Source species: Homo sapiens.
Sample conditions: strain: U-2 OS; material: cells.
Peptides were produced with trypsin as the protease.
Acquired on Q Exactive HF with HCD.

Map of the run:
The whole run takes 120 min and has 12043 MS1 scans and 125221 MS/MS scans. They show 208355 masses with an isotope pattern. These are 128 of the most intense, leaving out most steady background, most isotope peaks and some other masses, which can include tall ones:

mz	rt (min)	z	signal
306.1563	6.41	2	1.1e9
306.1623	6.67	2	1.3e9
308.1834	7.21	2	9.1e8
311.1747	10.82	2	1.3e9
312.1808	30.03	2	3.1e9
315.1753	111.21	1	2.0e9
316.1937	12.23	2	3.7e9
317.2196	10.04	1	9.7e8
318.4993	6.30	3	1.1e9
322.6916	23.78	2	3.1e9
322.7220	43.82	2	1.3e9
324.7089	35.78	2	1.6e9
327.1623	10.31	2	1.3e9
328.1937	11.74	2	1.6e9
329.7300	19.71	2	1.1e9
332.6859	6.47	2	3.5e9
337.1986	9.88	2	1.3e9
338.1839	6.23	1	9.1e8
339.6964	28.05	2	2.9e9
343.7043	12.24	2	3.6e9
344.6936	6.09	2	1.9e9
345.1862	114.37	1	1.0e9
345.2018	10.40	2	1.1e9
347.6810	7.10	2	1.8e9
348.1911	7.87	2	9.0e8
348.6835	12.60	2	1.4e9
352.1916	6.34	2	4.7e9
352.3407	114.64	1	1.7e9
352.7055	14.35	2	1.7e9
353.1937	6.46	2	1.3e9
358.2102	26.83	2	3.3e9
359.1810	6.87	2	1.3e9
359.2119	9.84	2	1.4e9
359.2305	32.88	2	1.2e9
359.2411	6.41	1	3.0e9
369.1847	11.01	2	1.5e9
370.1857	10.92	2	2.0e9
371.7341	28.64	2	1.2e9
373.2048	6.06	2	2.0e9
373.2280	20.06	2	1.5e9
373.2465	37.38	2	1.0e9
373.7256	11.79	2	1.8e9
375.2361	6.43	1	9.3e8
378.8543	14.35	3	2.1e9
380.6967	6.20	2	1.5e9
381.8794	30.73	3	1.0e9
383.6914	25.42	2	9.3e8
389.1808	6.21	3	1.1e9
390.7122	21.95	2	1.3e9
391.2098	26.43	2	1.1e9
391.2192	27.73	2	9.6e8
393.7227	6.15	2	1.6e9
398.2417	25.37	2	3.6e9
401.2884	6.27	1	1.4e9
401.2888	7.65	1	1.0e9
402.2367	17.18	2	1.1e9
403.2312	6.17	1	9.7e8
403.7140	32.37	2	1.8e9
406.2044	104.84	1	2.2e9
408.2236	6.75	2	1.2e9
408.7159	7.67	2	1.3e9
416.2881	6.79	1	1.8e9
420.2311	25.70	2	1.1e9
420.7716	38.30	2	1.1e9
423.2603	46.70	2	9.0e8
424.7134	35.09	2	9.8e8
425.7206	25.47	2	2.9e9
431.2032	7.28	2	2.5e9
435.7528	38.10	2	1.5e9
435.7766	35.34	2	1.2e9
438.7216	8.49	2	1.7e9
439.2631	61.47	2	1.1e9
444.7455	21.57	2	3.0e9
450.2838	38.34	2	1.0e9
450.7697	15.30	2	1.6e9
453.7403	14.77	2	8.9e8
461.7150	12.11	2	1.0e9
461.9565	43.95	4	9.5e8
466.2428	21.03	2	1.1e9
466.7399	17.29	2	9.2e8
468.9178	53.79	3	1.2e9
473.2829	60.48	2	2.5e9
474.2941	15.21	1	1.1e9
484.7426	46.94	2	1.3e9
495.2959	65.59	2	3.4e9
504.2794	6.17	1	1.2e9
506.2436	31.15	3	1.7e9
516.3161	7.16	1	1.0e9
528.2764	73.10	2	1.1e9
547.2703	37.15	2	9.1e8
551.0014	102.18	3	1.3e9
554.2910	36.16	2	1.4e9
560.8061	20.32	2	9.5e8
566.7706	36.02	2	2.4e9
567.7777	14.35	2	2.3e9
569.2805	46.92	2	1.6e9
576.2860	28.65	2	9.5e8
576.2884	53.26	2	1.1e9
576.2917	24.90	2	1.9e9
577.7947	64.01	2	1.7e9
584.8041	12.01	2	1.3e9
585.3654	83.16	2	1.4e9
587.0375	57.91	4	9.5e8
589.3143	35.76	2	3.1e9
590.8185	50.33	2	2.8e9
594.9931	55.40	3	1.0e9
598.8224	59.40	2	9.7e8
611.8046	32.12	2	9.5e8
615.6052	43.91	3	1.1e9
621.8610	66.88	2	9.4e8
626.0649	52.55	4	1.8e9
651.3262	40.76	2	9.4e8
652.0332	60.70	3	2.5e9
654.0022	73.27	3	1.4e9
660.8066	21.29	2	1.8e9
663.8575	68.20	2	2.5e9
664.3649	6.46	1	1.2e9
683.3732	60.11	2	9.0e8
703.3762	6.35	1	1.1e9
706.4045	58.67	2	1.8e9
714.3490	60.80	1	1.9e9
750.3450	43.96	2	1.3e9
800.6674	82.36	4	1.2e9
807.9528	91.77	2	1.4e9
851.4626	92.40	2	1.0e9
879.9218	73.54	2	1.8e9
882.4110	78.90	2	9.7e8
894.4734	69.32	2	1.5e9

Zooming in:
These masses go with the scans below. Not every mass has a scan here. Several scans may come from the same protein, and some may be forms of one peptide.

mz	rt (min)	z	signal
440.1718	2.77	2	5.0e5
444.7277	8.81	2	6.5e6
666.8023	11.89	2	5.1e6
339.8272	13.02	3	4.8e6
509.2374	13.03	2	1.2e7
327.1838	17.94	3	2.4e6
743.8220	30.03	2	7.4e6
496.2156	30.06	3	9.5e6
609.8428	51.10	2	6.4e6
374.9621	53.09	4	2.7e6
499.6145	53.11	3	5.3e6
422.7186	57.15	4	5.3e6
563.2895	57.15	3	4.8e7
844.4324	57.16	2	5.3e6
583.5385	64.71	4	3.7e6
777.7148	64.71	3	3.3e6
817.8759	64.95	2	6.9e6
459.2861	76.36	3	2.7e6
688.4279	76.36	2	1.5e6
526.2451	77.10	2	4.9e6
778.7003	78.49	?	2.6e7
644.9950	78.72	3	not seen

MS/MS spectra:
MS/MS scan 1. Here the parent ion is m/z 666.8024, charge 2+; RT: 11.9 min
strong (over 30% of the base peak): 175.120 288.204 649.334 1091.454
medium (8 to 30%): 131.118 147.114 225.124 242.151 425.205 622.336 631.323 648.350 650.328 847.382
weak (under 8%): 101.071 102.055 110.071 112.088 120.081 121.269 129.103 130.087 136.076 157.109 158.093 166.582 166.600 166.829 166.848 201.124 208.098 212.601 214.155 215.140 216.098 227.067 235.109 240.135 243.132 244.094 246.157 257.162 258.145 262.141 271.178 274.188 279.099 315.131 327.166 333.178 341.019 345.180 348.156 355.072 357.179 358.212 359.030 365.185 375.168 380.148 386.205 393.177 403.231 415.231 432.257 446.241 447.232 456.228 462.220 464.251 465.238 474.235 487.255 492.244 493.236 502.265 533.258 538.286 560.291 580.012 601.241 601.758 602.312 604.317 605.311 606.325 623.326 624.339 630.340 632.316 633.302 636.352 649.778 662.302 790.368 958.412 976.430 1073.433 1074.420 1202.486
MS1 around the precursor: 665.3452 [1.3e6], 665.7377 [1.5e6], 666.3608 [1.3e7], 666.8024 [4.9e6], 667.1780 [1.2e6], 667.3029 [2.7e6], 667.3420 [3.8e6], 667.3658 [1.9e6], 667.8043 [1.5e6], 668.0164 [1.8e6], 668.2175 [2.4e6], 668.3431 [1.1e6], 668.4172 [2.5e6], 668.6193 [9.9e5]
Fragment ions: 147.114 y(1)+ +K, 333.178 y(3)+ +GE, 462.220 y(4)+ +E, 533.258 y(5)+ +A, 662.302 y(6)+ +E, 790.368 y(7)+ +Q, 847.382 y(8)+ +G, 976.430 y(9)+ +E, 1091.454 y(10)+ +D, 242.151 b(2)+ +LQ, 357.179 b(3)+ +D, 129.103 y(1)-H2O+, 130.087 y(1)-NH3+, 258.145 y(2)-H2O+, 958.412 y(9)-H2O+, 1073.433 y(10)-H2O+, 1074.420 y(10)-NH3+, 1202.486 y(11)-NH3+, 225.124 b(2)-NH3+, 214.155 a(2)+, 315.131 EGQ internal, 101.071 imm. Q, 102.055 imm. E
Candidate peptides:
1. LQDEGQEAEGEK (confidence 99%)

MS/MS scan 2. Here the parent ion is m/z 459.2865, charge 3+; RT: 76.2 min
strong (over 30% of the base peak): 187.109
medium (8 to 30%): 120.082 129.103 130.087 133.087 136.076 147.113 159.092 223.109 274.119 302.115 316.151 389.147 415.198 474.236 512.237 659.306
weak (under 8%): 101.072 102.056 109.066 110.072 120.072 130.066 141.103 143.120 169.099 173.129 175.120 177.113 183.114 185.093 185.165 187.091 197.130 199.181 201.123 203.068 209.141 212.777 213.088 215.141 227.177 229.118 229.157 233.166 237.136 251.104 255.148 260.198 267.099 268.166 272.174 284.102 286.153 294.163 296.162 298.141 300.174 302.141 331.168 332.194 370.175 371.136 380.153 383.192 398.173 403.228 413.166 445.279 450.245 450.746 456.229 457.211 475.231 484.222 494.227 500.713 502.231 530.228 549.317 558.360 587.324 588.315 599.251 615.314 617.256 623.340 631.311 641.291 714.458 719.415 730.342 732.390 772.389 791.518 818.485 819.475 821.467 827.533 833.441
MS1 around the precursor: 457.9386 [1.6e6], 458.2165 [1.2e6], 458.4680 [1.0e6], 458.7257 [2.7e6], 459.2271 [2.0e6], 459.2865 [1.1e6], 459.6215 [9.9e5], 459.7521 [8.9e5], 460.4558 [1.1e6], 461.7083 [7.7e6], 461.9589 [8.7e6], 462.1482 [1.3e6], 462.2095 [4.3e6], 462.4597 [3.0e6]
Fragment ions: 147.113 y(1)+ +K, 332.194 y(3)+ +GQ, 445.279 y(4)+ +L, 558.360 y(5)+ +L, 714.458 y(7)+ +GV, 827.533 y(8)+ +L, 450.245 b(4)+, 549.317 b(5)+ +V, 719.415 b(7)+ +LG, 818.485 b(8)+ +V, 129.103 y(1)-H2O+, 130.087 y(1)-NH3+, 296.162 b(3)-NH3+, 101.072 imm. Q, 110.072 imm. H
Candidate peptides:
1. VNVHVLGVLLGQK (confidence 90%)

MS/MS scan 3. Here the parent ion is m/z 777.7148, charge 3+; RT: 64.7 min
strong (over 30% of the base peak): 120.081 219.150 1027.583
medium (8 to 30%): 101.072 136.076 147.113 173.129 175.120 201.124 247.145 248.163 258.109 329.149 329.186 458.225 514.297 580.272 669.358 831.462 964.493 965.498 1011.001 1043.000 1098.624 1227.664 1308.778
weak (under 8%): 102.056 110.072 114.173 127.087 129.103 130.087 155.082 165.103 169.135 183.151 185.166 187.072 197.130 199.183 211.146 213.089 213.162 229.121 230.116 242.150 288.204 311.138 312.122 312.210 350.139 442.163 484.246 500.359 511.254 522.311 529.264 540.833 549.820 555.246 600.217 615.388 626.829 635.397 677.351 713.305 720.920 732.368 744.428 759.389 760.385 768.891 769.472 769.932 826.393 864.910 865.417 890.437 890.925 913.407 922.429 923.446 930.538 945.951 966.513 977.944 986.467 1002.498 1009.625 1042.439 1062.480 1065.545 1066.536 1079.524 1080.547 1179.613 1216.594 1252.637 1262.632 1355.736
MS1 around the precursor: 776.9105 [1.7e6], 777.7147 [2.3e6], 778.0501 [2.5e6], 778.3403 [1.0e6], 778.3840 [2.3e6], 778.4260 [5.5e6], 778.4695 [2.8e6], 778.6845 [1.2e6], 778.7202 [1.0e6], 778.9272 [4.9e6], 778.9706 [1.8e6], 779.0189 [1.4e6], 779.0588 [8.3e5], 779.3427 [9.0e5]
Fragment ions: 175.120 y(1)+ +R, 288.204 y(2)+ +I, 522.311 y(4)+ +SF, 635.397 y(5)+ +I, 965.498 y(8)+ +SNE, 1080.547 y(9)+ +D, 1179.613 y(10)+ +V, 732.368 y(12)++ +HM[+15.9949], 864.910 y(15)++ +GAH, 922.429 y(16)++ +D, 986.467 y(17)++ +Q, 1043.000 y(18)++ +L, 247.145 b(2)+ +FV, 913.407 y(16)-H2O++, 977.944 y(17)-NH3++, 1011.001 y(18)-CH4SO++, 219.150 a(2)+, 101.072 imm. Q, 102.056 imm. E, 110.072 imm. H, 120.081 imm. F, 865.417 y(15)++ 13C
Candidate peptides:
1. FVLQDGAHHM[+15.9949]VDSNEISFIR (confidence 99%)
Another precursor seems to contribute: SIQEAPVSEDLVIR/2 at m/z 778.43, with 201.124 b(2)+, 329.186 b(3)+, 458.225 b(4)+, 500.359 y(4)+, 529.264 b(5)+, 615.388 y(5)+, 744.428 y(6)+, 831.462 y(7)+, 1027.583 y(9)+, 1098.624 y(10)+, 1227.664 y(11)+

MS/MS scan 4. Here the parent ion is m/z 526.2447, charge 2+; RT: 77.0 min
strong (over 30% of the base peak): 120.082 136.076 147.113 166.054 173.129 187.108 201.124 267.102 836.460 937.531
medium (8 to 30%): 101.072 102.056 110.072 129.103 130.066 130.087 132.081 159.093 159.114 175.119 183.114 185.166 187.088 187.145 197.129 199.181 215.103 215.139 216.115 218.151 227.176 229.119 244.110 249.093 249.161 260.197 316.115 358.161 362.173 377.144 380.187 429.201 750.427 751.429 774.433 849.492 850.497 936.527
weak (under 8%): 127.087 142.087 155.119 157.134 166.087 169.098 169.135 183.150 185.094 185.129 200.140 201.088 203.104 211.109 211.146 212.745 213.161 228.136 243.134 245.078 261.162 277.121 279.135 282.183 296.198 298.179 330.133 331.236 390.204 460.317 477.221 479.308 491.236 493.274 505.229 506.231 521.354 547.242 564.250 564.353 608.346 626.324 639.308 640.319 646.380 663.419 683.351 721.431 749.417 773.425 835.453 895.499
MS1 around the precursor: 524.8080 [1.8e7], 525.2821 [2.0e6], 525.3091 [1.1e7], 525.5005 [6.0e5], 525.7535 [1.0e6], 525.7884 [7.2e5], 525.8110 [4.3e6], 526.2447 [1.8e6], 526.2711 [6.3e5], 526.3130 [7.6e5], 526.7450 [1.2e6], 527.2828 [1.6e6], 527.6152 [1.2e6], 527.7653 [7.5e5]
Fragment ions: 166.054 y(1)+ +M[+15.9949], 267.102 y(2)+ +T, 380.187 y(3)+ +L, 493.274 y(4)+ +L, 244.110 b(2)+ +GW, 203.104 y(2)-CH4SO+, 249.093 y(2)-H2O+, 362.173 y(3)-H2O+, 216.115 a(2)+, 102.056 imm. E, 159.093 imm. W
Candidate peptides:
1. GWDEALLTM[+15.9949] (confidence 75%)

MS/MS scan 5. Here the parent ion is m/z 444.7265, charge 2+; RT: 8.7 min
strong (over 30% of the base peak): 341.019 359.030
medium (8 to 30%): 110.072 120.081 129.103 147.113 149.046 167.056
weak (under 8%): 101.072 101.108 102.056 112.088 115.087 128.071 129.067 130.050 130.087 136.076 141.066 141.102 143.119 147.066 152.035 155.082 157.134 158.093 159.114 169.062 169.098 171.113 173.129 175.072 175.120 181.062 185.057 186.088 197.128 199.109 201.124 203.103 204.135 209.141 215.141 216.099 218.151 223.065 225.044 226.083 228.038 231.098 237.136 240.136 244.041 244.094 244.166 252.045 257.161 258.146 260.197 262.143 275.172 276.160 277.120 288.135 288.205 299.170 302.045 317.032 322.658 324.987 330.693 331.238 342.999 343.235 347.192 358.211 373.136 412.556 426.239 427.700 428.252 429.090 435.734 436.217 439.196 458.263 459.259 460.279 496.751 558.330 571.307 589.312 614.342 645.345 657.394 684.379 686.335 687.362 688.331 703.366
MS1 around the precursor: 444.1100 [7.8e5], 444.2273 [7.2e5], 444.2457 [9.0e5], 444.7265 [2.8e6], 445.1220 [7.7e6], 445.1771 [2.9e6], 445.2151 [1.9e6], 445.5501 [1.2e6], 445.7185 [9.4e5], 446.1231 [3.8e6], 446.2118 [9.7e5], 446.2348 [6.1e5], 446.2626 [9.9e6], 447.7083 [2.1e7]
Fragment ions: 147.113 y(1)+ +K, 260.197 y(2)+ +L, 331.238 y(3)+ +A, 460.279 y(4)+ +E, 703.366 y(6)+ +NE, 186.088 b(2)+ +GQ, 129.103 y(1)-H2O+, 130.087 y(1)-NH3+, 571.307 y(5)-H2O+, 686.335 y(6)-NH3+, 169.062 b(2)-NH3+, 158.093 a(2)+, 436.217 parent-NH3++, 101.072 imm. Q, 101.108 imm. K, 102.056 imm. E
Candidate peptides:
1. GQNEEALK (confidence 90%)

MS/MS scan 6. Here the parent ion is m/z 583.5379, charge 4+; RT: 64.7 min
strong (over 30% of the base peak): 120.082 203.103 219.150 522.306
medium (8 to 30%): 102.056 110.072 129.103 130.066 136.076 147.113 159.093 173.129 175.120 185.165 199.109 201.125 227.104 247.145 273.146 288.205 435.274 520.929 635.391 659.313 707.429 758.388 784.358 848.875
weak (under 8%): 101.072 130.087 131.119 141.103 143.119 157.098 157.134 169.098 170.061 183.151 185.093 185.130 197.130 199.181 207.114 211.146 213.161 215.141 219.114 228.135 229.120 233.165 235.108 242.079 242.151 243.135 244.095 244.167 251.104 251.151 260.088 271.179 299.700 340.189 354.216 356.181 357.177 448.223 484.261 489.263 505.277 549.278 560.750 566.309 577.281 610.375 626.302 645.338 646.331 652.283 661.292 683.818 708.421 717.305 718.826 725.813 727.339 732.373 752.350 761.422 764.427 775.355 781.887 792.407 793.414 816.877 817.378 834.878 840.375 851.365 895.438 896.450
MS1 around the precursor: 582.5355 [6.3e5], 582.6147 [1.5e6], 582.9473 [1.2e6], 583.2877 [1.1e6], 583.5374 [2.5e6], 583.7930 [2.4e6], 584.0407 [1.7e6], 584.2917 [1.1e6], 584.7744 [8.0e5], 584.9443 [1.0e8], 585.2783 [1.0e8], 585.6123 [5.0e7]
Same neutral mass as scan 3, at another charge and at about the same time. The peaks in common include that scan's b(2)+, y(1)+, y(2)+, y(4)+ and y(5)+.
Fragment ions: 175.120 y(1)+ +R, 288.205 y(2)+ +I, 435.274 y(3)+ +F, 522.306 y(4)+ +S, 635.391 y(5)+ +I, 764.427 y(6)+ +E, 247.145 b(2)+ +FV, 626.302 b(11)++, 683.818 b(12)++ +D, 727.339 b(13)++ +S, 784.358 b(14)++ +N, 848.875 b(15)++ +E, 271.179 y(2)-NH3+, 505.277 y(4)-NH3+, 718.826 b(13)-NH3++, 775.355 b(14)-H2O++, 219.150 a(2)+, 244.095 DGA internal, 357.177 LQD internal, 101.072 imm. Q, 102.056 imm. E, 110.072 imm. H, 120.082 imm. F
Candidate peptides:
1. FVLQDGAHHM[+15.9949]VDSNEISFIR (confidence 99%)

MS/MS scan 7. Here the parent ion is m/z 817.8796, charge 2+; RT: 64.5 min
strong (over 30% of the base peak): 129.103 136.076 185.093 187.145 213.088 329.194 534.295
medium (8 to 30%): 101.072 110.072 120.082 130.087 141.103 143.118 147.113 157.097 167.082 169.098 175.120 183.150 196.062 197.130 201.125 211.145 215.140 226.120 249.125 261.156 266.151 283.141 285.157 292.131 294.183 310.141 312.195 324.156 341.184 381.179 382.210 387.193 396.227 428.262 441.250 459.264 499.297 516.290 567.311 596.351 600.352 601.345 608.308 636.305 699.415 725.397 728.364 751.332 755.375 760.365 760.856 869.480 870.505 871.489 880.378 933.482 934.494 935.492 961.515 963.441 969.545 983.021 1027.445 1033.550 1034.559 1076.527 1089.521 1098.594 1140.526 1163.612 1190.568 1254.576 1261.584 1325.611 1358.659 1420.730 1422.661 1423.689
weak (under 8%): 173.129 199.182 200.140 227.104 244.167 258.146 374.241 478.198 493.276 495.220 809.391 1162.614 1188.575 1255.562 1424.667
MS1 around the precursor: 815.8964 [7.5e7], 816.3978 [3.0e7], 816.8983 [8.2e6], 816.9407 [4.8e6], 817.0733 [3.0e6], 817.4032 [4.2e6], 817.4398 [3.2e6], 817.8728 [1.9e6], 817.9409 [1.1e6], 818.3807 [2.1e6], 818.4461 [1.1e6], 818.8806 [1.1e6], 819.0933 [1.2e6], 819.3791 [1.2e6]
Fragment ions: 147.113 y(1)+ +K, 261.156 y(2)+ +N, 374.241 y(3)+ +L, 636.305 y(5)+ +M[+15.9949]D, 751.332 y(6)+ +D, 880.378 y(7)+ +E, 1027.445 y(8)+ +F, 1140.526 y(9)+ +L, 1254.576 y(10)+ +N, 1325.611 y(11)+ +A, 1422.661 y(12)+ +P, 760.365 y(13)++ +P, 213.088 b(2)+ +DP, 310.141 b(3)+ +P, 381.179 b(4)+ +A, 495.220 b(5)+ +N, 608.308 b(6)+ +L, 755.375 b(7)+ +F, 129.103 y(1)-H2O+, 130.087 y(1)-NH3+, 963.441 y(8)-CH4SO+, 1076.527 y(9)-CH4SO+, 1190.568 y(10)-CH4SO+, 1358.659 y(12)-CH4SO+, 728.364 y(13)-CH4SO++, 292.131 b(3)-H2O+, 478.198 b(5)-NH3+, 185.093 a(2)+, 266.151 PPA internal, 283.141 PAN internal, 396.227 PANL internal, 493.276 PPANL internal, 120.082 imm. F
Candidate peptides:
1. DPPANLFEDM[+15.9949]DLNK (confidence 99%)
Another precursor seems to contribute: TLSGLEVSM[+15.9949]VTAVPGR/2 at m/z 816.94, with 175.120 y(1)+, 215.140 b(2)+, 329.194 y(3)+, 428.262 y(4)+, 499.297 y(5)+, 600.352 y(6)+, 699.415 y(7)+, 933.482 y(9)+

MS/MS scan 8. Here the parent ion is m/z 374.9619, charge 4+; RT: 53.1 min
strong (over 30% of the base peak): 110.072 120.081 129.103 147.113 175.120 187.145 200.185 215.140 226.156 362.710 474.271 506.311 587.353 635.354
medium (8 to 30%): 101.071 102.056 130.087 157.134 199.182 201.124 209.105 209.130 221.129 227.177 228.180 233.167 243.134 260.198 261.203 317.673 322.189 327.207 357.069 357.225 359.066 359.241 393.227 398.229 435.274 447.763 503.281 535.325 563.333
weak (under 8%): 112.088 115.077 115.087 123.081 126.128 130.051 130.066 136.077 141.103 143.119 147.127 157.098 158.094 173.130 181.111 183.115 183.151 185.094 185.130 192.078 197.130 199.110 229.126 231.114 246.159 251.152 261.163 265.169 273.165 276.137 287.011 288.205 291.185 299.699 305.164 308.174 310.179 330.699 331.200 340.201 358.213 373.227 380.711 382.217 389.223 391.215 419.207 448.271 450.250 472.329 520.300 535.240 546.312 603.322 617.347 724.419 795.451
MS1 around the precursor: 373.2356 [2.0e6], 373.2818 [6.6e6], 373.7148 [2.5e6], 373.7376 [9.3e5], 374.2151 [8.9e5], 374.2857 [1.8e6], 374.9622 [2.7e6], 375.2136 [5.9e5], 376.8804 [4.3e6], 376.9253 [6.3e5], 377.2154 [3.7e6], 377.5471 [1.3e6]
Fragment ions: 175.120 y(1)+ +R, 246.159 y(2)+ +A, 359.241 y(3)+ +L, 587.353 y(5)+ +LD, 724.419 y(6)+ +H, 362.710 y(6)++, 795.451 y(7)+ +A, 398.229 y(7)++, 447.763 y(8)++ +V, 226.156 b(2)+ +KP, 327.207 b(3)+ +T, 474.271 b(4)+ +F, 603.322 b(5)+ +E, 158.094 y(1)-NH3+, 389.223 y(7)-H2O++, 209.130 b(2)-NH3+, 310.179 b(3)-NH3+, 503.281 b(9)-H2O++, 308.174 VAH internal, 322.189 AHL internal, 102.056 imm. E, 110.072 imm. H, 112.088 imm. R-NH3, 120.081 imm. F
Candidate peptides:
1. KPTFEVAHLDLAR (confidence 99%)

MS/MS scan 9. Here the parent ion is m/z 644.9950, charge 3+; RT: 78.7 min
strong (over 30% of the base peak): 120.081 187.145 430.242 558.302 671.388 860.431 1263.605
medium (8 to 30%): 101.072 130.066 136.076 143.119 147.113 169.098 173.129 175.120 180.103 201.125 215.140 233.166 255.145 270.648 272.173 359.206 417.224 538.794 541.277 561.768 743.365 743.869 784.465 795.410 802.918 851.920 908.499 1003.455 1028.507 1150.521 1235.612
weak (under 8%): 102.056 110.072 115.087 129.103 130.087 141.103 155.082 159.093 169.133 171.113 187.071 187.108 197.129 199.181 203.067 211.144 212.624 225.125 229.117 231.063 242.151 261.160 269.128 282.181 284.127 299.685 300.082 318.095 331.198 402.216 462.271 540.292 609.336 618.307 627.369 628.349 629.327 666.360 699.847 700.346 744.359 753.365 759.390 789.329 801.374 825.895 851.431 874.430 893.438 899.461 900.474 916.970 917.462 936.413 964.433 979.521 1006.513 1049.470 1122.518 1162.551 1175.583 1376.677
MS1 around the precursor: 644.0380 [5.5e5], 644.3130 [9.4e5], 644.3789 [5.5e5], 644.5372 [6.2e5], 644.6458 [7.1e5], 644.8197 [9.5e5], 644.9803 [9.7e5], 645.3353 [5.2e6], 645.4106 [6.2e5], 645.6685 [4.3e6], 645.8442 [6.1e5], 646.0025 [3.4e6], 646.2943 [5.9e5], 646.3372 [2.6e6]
Fragment ions: no ion series assigned
Candidate peptides: no confident match
Several fragments fit a peptide of similar m/z: TLDSWRDEFLIQASPR/3 at m/z 645.33, with 175.120 y(1)+, 215.140 b(2)+, 272.173 y(2)+, 359.206 y(3)+, 430.242 y(4)+, 558.302 y(5)+, 671.388 y(6)+, 784.465 y(7)+, 1150.521 b(9)+, 1263.605 b(10)+, 1376.677 b(11)+

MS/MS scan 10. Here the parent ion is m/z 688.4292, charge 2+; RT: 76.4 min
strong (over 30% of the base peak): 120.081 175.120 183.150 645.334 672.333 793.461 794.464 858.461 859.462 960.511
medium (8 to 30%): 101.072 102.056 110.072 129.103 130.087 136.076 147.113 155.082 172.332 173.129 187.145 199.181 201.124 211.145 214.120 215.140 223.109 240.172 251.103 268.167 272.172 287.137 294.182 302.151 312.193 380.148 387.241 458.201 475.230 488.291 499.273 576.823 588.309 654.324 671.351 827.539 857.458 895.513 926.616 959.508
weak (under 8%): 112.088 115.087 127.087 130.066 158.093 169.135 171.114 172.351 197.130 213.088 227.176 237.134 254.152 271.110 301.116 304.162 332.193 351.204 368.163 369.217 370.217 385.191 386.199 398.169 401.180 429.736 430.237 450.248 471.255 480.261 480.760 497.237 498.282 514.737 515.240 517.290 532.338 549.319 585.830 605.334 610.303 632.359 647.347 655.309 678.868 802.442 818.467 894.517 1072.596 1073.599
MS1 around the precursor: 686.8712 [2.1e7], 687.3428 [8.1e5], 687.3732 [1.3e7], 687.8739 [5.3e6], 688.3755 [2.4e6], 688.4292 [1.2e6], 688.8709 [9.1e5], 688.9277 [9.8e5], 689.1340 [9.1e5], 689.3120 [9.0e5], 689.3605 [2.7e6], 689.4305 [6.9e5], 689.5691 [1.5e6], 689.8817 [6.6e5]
The same neutral mass as scan 2, at another charge and at about the same time. Recurring here: that scan's b(4)+, b(5)+, y(1)+, y(3)+ and y(8)+.
Fragment ions: 147.113 y(1)+ +K, 332.193 y(3)+ +GQ, 827.539 y(8)+, 926.616 y(9)+ +V, 532.338 y(10)++ +H, 214.120 b(2)+ +VN, 450.248 b(4)+ +VH, 549.319 b(5)+ +V, 129.103 y(1)-H2O+, 130.087 y(1)-NH3+, 101.072 imm. Q, 110.072 imm. H
Candidate peptides:
1. VNVHVLGVLLGQK (confidence 90%)

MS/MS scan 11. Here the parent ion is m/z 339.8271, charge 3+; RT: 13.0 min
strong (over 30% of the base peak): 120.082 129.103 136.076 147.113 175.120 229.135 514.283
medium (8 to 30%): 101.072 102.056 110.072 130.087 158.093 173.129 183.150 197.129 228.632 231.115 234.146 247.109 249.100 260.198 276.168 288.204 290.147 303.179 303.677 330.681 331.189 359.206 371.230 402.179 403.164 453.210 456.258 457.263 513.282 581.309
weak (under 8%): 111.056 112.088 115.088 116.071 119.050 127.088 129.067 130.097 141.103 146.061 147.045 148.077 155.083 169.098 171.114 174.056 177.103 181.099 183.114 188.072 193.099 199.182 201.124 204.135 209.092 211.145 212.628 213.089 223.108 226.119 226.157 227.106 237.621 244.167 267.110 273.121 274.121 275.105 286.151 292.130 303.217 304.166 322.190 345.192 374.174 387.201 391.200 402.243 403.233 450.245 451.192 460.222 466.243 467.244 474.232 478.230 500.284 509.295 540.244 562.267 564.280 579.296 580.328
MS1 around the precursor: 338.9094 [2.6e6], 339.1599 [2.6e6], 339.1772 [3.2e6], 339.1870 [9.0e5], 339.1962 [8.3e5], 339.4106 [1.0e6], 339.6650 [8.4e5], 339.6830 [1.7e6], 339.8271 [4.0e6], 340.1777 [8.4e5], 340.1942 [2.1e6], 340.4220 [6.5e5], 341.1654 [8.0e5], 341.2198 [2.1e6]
Fragment ions: 175.120 y(1)+ +R, 290.147 y(2)+ +D, 453.210 y(3)+ +Y, 227.106 y(3)++, 540.244 y(4)+ +S, 276.168 b(2)+ +KF, 391.200 b(3)+ +D, 478.230 b(4)+ +S, 158.093 y(1)-NH3+, 273.121 y(2)-NH3+, 374.174 b(3)-NH3+, 460.222 b(4)-H2O+, 112.088 imm. R-NH3, 120.082 imm. F, 136.076 imm. Y
Candidate peptides:
1. KFDSSYDR (confidence 99%)

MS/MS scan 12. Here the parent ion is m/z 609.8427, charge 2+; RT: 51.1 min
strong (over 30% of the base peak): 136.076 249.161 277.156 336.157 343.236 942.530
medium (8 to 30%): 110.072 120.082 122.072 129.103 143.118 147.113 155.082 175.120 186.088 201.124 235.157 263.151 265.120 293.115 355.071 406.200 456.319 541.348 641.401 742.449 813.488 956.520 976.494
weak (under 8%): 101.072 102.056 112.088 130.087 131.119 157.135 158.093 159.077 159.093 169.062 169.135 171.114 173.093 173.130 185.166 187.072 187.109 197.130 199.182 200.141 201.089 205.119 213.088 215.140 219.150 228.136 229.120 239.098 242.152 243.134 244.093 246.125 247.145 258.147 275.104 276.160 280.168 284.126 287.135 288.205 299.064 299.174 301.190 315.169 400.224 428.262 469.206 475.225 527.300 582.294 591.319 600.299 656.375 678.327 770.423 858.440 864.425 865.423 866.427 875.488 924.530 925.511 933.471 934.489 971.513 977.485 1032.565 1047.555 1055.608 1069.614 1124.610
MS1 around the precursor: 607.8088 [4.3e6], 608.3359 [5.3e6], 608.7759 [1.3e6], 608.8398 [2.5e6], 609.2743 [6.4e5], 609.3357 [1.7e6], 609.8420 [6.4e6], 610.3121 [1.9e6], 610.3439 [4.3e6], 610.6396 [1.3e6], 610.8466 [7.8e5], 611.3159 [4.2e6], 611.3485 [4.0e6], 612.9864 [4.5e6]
Fragment ions: 147.113 y(1)+ +K, 343.236 y(3)+ +PV, 456.319 y(4)+ +L, 641.401 y(6)+ +GQ, 742.449 y(7)+ +T, 813.488 y(8)+ +A, 942.530 y(9)+ +E, 1055.608 y(10)+ +L, 277.156 b(2)+ +YL, 406.200 b(3)+ +E, 129.103 y(1)-H2O+, 130.087 y(1)-NH3+, 925.511 y(9)-NH3+, 858.440 b(8)-H2O+, 249.161 a(2)+, 155.082 AT-H2O internal, 158.093 GQ-CO internal, 159.077 TG internal, 169.135 PV-CO internal, 173.093 AT internal, 186.088 GQ internal, 197.130 PV internal, 201.089 EA internal, 215.140 LE-CO internal, 242.152 QL internal, 243.134 LE internal, 287.135 TGQ internal, 299.174 GQL internal, 101.072 imm. Q, 102.056 imm. E, 136.076 imm. Y
Candidate peptides:
1. YLEATGQLPVK (confidence 99%)

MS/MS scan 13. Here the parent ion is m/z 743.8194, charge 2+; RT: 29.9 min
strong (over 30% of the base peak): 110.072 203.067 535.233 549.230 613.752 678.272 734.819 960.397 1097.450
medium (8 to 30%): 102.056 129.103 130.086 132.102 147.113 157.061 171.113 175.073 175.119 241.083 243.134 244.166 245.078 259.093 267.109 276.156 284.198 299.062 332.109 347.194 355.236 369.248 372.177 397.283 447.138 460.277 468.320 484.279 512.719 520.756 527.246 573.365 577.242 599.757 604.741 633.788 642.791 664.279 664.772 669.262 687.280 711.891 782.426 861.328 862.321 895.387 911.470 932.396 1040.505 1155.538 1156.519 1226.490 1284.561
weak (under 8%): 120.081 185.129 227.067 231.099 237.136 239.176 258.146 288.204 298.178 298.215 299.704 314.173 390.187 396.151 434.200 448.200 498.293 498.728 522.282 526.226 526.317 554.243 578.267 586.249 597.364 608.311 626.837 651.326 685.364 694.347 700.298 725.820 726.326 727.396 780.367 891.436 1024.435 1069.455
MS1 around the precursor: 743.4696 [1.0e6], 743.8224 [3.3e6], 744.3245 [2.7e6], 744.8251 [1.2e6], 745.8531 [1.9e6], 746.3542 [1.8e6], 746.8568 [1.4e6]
Fragment ions: 132.102 y(1)+ +L, 390.187 y(3)+ +EE, 527.246 y(4)+ +H, 782.426 y(6)+ +RV, 911.470 y(7)+ +E, 1040.505 y(8)+ +E, 520.756 y(8)++, 1155.538 y(9)+ +D, 578.267 y(9)++, 1284.561 y(10)+ +E, 642.791 y(10)++, 700.298 y(11)++ +D, 203.067 b(2)+ +SD, 332.109 b(3)+ +E, 447.138 b(4)+ +D, 861.328 b(7)+ +EER, 960.397 b(8)+ +V, 1097.450 b(9)+ +H, 549.230 b(9)++, 1226.490 b(10)+ +E, 613.752 b(10)++, 678.272 b(11)++ +E, 243.134 y(2)-H2O+, 372.177 y(3)-H2O+, 608.311 y(5)-H2O+, 633.788 y(10)-H2O++, 604.741 b(10)-H2O++, 669.262 b(11)-H2O++, 175.073 a(2)+, 932.396 a(8)+, 1069.455 a(9)+, 734.819 parent-H2O++, 227.067 DE-H2O internal, 231.099 EE-CO internal, 237.136 VH internal, 241.083 EE-H2O internal, 245.078 DE internal, 259.093 EE internal, 267.109 HE internal, 396.151 HEE internal, 522.282 ERVH internal, 102.056 imm. E, 110.072 imm. H
Candidate peptides:
1. SDEDEERVHEEL (confidence 99%)

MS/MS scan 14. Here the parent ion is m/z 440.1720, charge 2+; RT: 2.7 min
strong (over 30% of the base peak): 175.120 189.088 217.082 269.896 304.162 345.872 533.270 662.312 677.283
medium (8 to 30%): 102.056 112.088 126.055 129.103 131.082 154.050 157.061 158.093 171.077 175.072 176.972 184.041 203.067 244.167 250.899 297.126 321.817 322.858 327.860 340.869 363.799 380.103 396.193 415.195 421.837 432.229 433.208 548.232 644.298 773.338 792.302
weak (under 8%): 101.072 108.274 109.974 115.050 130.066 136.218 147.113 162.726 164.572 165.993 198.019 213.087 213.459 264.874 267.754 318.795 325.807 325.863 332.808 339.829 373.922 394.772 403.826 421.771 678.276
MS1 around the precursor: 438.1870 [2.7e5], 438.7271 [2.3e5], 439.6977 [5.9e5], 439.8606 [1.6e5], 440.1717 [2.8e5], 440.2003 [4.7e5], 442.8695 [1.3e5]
Against scan 13, the neutral mass is about 607.29 Da lighter. Shared peaks include that scan's b(2)+. Shifted by that mass: scan 13's y(8)+ to 433.208 (y(3)+ here), y(9)+ to 548.232 (y(4)+ here).
Fragment ions: 175.120 y(1)+ +R, 304.162 y(2)+ +E, 433.208 y(3)+ +E, 548.232 y(4)+ +D, 792.302 y(6)+ +DE, 203.067 b(2)+ +SD, 158.093 y(1)-NH3+, 415.195 y(3)-H2O+, 175.072 a(2)+, 102.056 imm. E, 112.088 imm. R-NH3
Candidate peptides:
1. SDEDEER (confidence 99%)

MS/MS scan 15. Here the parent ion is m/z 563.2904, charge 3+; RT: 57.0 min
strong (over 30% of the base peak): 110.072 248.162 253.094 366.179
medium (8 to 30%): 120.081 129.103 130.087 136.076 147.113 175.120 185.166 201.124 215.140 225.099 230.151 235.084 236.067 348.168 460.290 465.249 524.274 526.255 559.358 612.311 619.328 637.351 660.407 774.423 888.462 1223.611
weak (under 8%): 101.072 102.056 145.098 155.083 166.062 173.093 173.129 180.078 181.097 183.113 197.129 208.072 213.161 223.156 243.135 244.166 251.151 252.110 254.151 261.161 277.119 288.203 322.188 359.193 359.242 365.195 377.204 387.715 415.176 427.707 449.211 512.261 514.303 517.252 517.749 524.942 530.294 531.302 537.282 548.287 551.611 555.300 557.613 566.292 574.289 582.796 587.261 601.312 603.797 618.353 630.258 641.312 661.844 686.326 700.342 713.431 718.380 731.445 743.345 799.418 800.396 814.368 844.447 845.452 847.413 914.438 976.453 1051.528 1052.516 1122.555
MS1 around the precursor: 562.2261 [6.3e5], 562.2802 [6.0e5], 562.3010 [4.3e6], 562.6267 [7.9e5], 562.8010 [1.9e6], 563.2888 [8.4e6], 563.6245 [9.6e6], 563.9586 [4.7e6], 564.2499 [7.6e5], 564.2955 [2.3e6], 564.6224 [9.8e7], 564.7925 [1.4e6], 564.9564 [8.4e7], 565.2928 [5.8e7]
Fragment ions: 147.113 y(1)+ +K, 248.162 y(2)+ +T, 377.204 y(3)+ +E, 524.274 y(4)+ +F, 637.351 y(5)+ +L, 774.423 y(6)+ +H, 387.715 y(6)++, 888.462 y(7)+ +N, 1051.528 y(8)+ +Y, 1122.555 y(9)+ +A, 1223.611 y(10)+ +T, 612.311 y(10)++, 661.844 y(11)++ +V, 718.380 y(12)++ +L, 253.094 b(2)+ +DH, 366.179 b(3)+ +L, 465.249 b(4)+ +V, 566.292 b(5)+ +T, 800.396 b(7)+ +AY, 914.438 b(8)+ +N, 526.255 b(9)++ +H, 582.796 b(10)++ +L, 129.103 y(1)-H2O+, 130.087 y(1)-NH3+, 230.151 y(2)-H2O+, 359.193 y(3)-H2O+, 517.749 y(8)-NH3++, 603.797 y(10)-NH3++, 235.084 b(2)-H2O+, 348.168 b(3)-H2O+, 548.287 b(5)-H2O+, 619.328 b(6)-H2O+, 449.211 b(8)-NH3++, 517.252 b(9)-H2O++, 574.289 b(10)-NH3++, 225.099 a(2)+, 557.613 parent-NH3+++, 145.098 TA-CO internal, 155.083 TA-H2O internal, 173.093 TA internal, 173.129 VT-CO internal, 183.113 VT-H2O internal, 185.166 LV-CO internal, 201.124 VT internal, 213.161 LV internal, 223.156 HL-CO internal, 251.151 HL internal, 252.110 NH internal, 261.161 LF internal, 277.119 FE internal, 365.195 NHL internal, 415.176 YNH internal, 512.261 NHLF internal, 102.056 imm. E, 110.072 imm. H, 120.081 imm. F, 136.076 imm. Y
Candidate peptides:
1. DHLVTAYNHLFETK (confidence 99%)

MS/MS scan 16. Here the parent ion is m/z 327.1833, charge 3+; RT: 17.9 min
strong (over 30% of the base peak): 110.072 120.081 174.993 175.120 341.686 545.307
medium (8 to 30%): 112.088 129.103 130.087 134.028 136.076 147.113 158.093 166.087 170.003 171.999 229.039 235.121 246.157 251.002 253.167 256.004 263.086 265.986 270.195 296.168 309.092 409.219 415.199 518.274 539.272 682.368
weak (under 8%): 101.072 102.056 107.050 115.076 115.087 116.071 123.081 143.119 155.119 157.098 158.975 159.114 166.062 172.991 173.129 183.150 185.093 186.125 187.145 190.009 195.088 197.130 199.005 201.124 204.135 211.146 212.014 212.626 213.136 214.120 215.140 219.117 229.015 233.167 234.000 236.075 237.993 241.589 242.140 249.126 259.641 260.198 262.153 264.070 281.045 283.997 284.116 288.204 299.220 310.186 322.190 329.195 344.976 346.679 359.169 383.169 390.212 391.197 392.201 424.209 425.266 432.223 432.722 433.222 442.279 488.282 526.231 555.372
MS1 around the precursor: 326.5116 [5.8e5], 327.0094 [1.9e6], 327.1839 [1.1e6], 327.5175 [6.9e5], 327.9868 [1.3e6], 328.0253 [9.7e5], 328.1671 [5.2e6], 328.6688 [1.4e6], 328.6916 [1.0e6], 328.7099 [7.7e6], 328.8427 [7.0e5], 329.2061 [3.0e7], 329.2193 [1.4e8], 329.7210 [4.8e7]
Fragment ions: 175.120 y(1)+ +R, 246.157 y(2)+ +A, 488.282 y(4)+ +LE, 545.307 y(5)+ +G, 682.368 y(6)+ +H, 341.686 y(6)++, 390.212 y(7)++ +P, 201.124 b(2)+ +IS, 158.093 y(1)-NH3+, 173.129 a(2)+, 102.056 imm. E, 110.072 imm. H, 112.088 imm. R-NH3
Candidate peptides:
1. ISPHGLEAR (confidence 99%)

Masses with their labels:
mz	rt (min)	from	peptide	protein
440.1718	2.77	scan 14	SDEDEER	FKBP10
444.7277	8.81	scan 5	GQNEEALK	IFIT1
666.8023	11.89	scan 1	LQDEGQEAEGEK	IFIT1 (or a close relative)
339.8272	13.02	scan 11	KFDSSYDR	FKBP10 (or a close relative)
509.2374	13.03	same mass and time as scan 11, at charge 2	KFDSSYDR	FKBP10 (or a close relative)
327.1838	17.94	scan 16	ISPHGLEAR	RSPRY1
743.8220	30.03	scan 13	SDEDEERVHEEL	FKBP10
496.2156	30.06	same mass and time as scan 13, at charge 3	SDEDEERVHEEL	FKBP10
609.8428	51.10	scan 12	YLEATGQLPVK	GFM1
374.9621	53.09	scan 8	KPTFEVAHLDLAR	IFIT1
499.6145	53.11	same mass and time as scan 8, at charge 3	KPTFEVAHLDLAR	IFIT1
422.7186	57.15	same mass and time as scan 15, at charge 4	DHLVTAYNHLFETK	FKBP3
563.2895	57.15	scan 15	DHLVTAYNHLFETK	FKBP3
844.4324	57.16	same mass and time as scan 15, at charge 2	DHLVTAYNHLFETK	FKBP3
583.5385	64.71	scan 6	FVLQDGAHHM[+15.9949]VDSNEISFIR	GFM1
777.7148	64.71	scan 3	FVLQDGAHHM[+15.9949]VDSNEISFIR	GFM1
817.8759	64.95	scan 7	DPPANLFEDM[+15.9949]DLNK	FKBP10
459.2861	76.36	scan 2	VNVHVLGVLLGQK	SKIC3
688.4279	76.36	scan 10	VNVHVLGVLLGQK	SKIC3
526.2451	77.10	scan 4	GWDEALLTM[+15.9949] (uncertain)	FKBP3, if the peptide is right
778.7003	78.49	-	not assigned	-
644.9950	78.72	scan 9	not assigned	-

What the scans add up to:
- Scans 1, 5 and 8: 3 peptides of Antiviral innate immune response effector IFIT1 (IFIT1, P09914). These scans cover residues 66-73, 227-238 and 336-348 of its 478 residues. 1 of the peptides could also come from a close relative.
- Scans 3, 6 and 12: 2 peptides of Elongation factor G, mitochondrial (GFM1, Q96RP9). These scans cover residues 609-628 and 735-745 of its 751 residues.
- Scans 7, 11, 13 and 14: 4 peptides of Peptidyl-prolyl cis-trans isomerase FKBP10 (FKBP10, Q96AY3). These scans cover residues 78-85, 500-513 and 571-582 of its 582 residues. 1 of the peptides could also come from a close relative.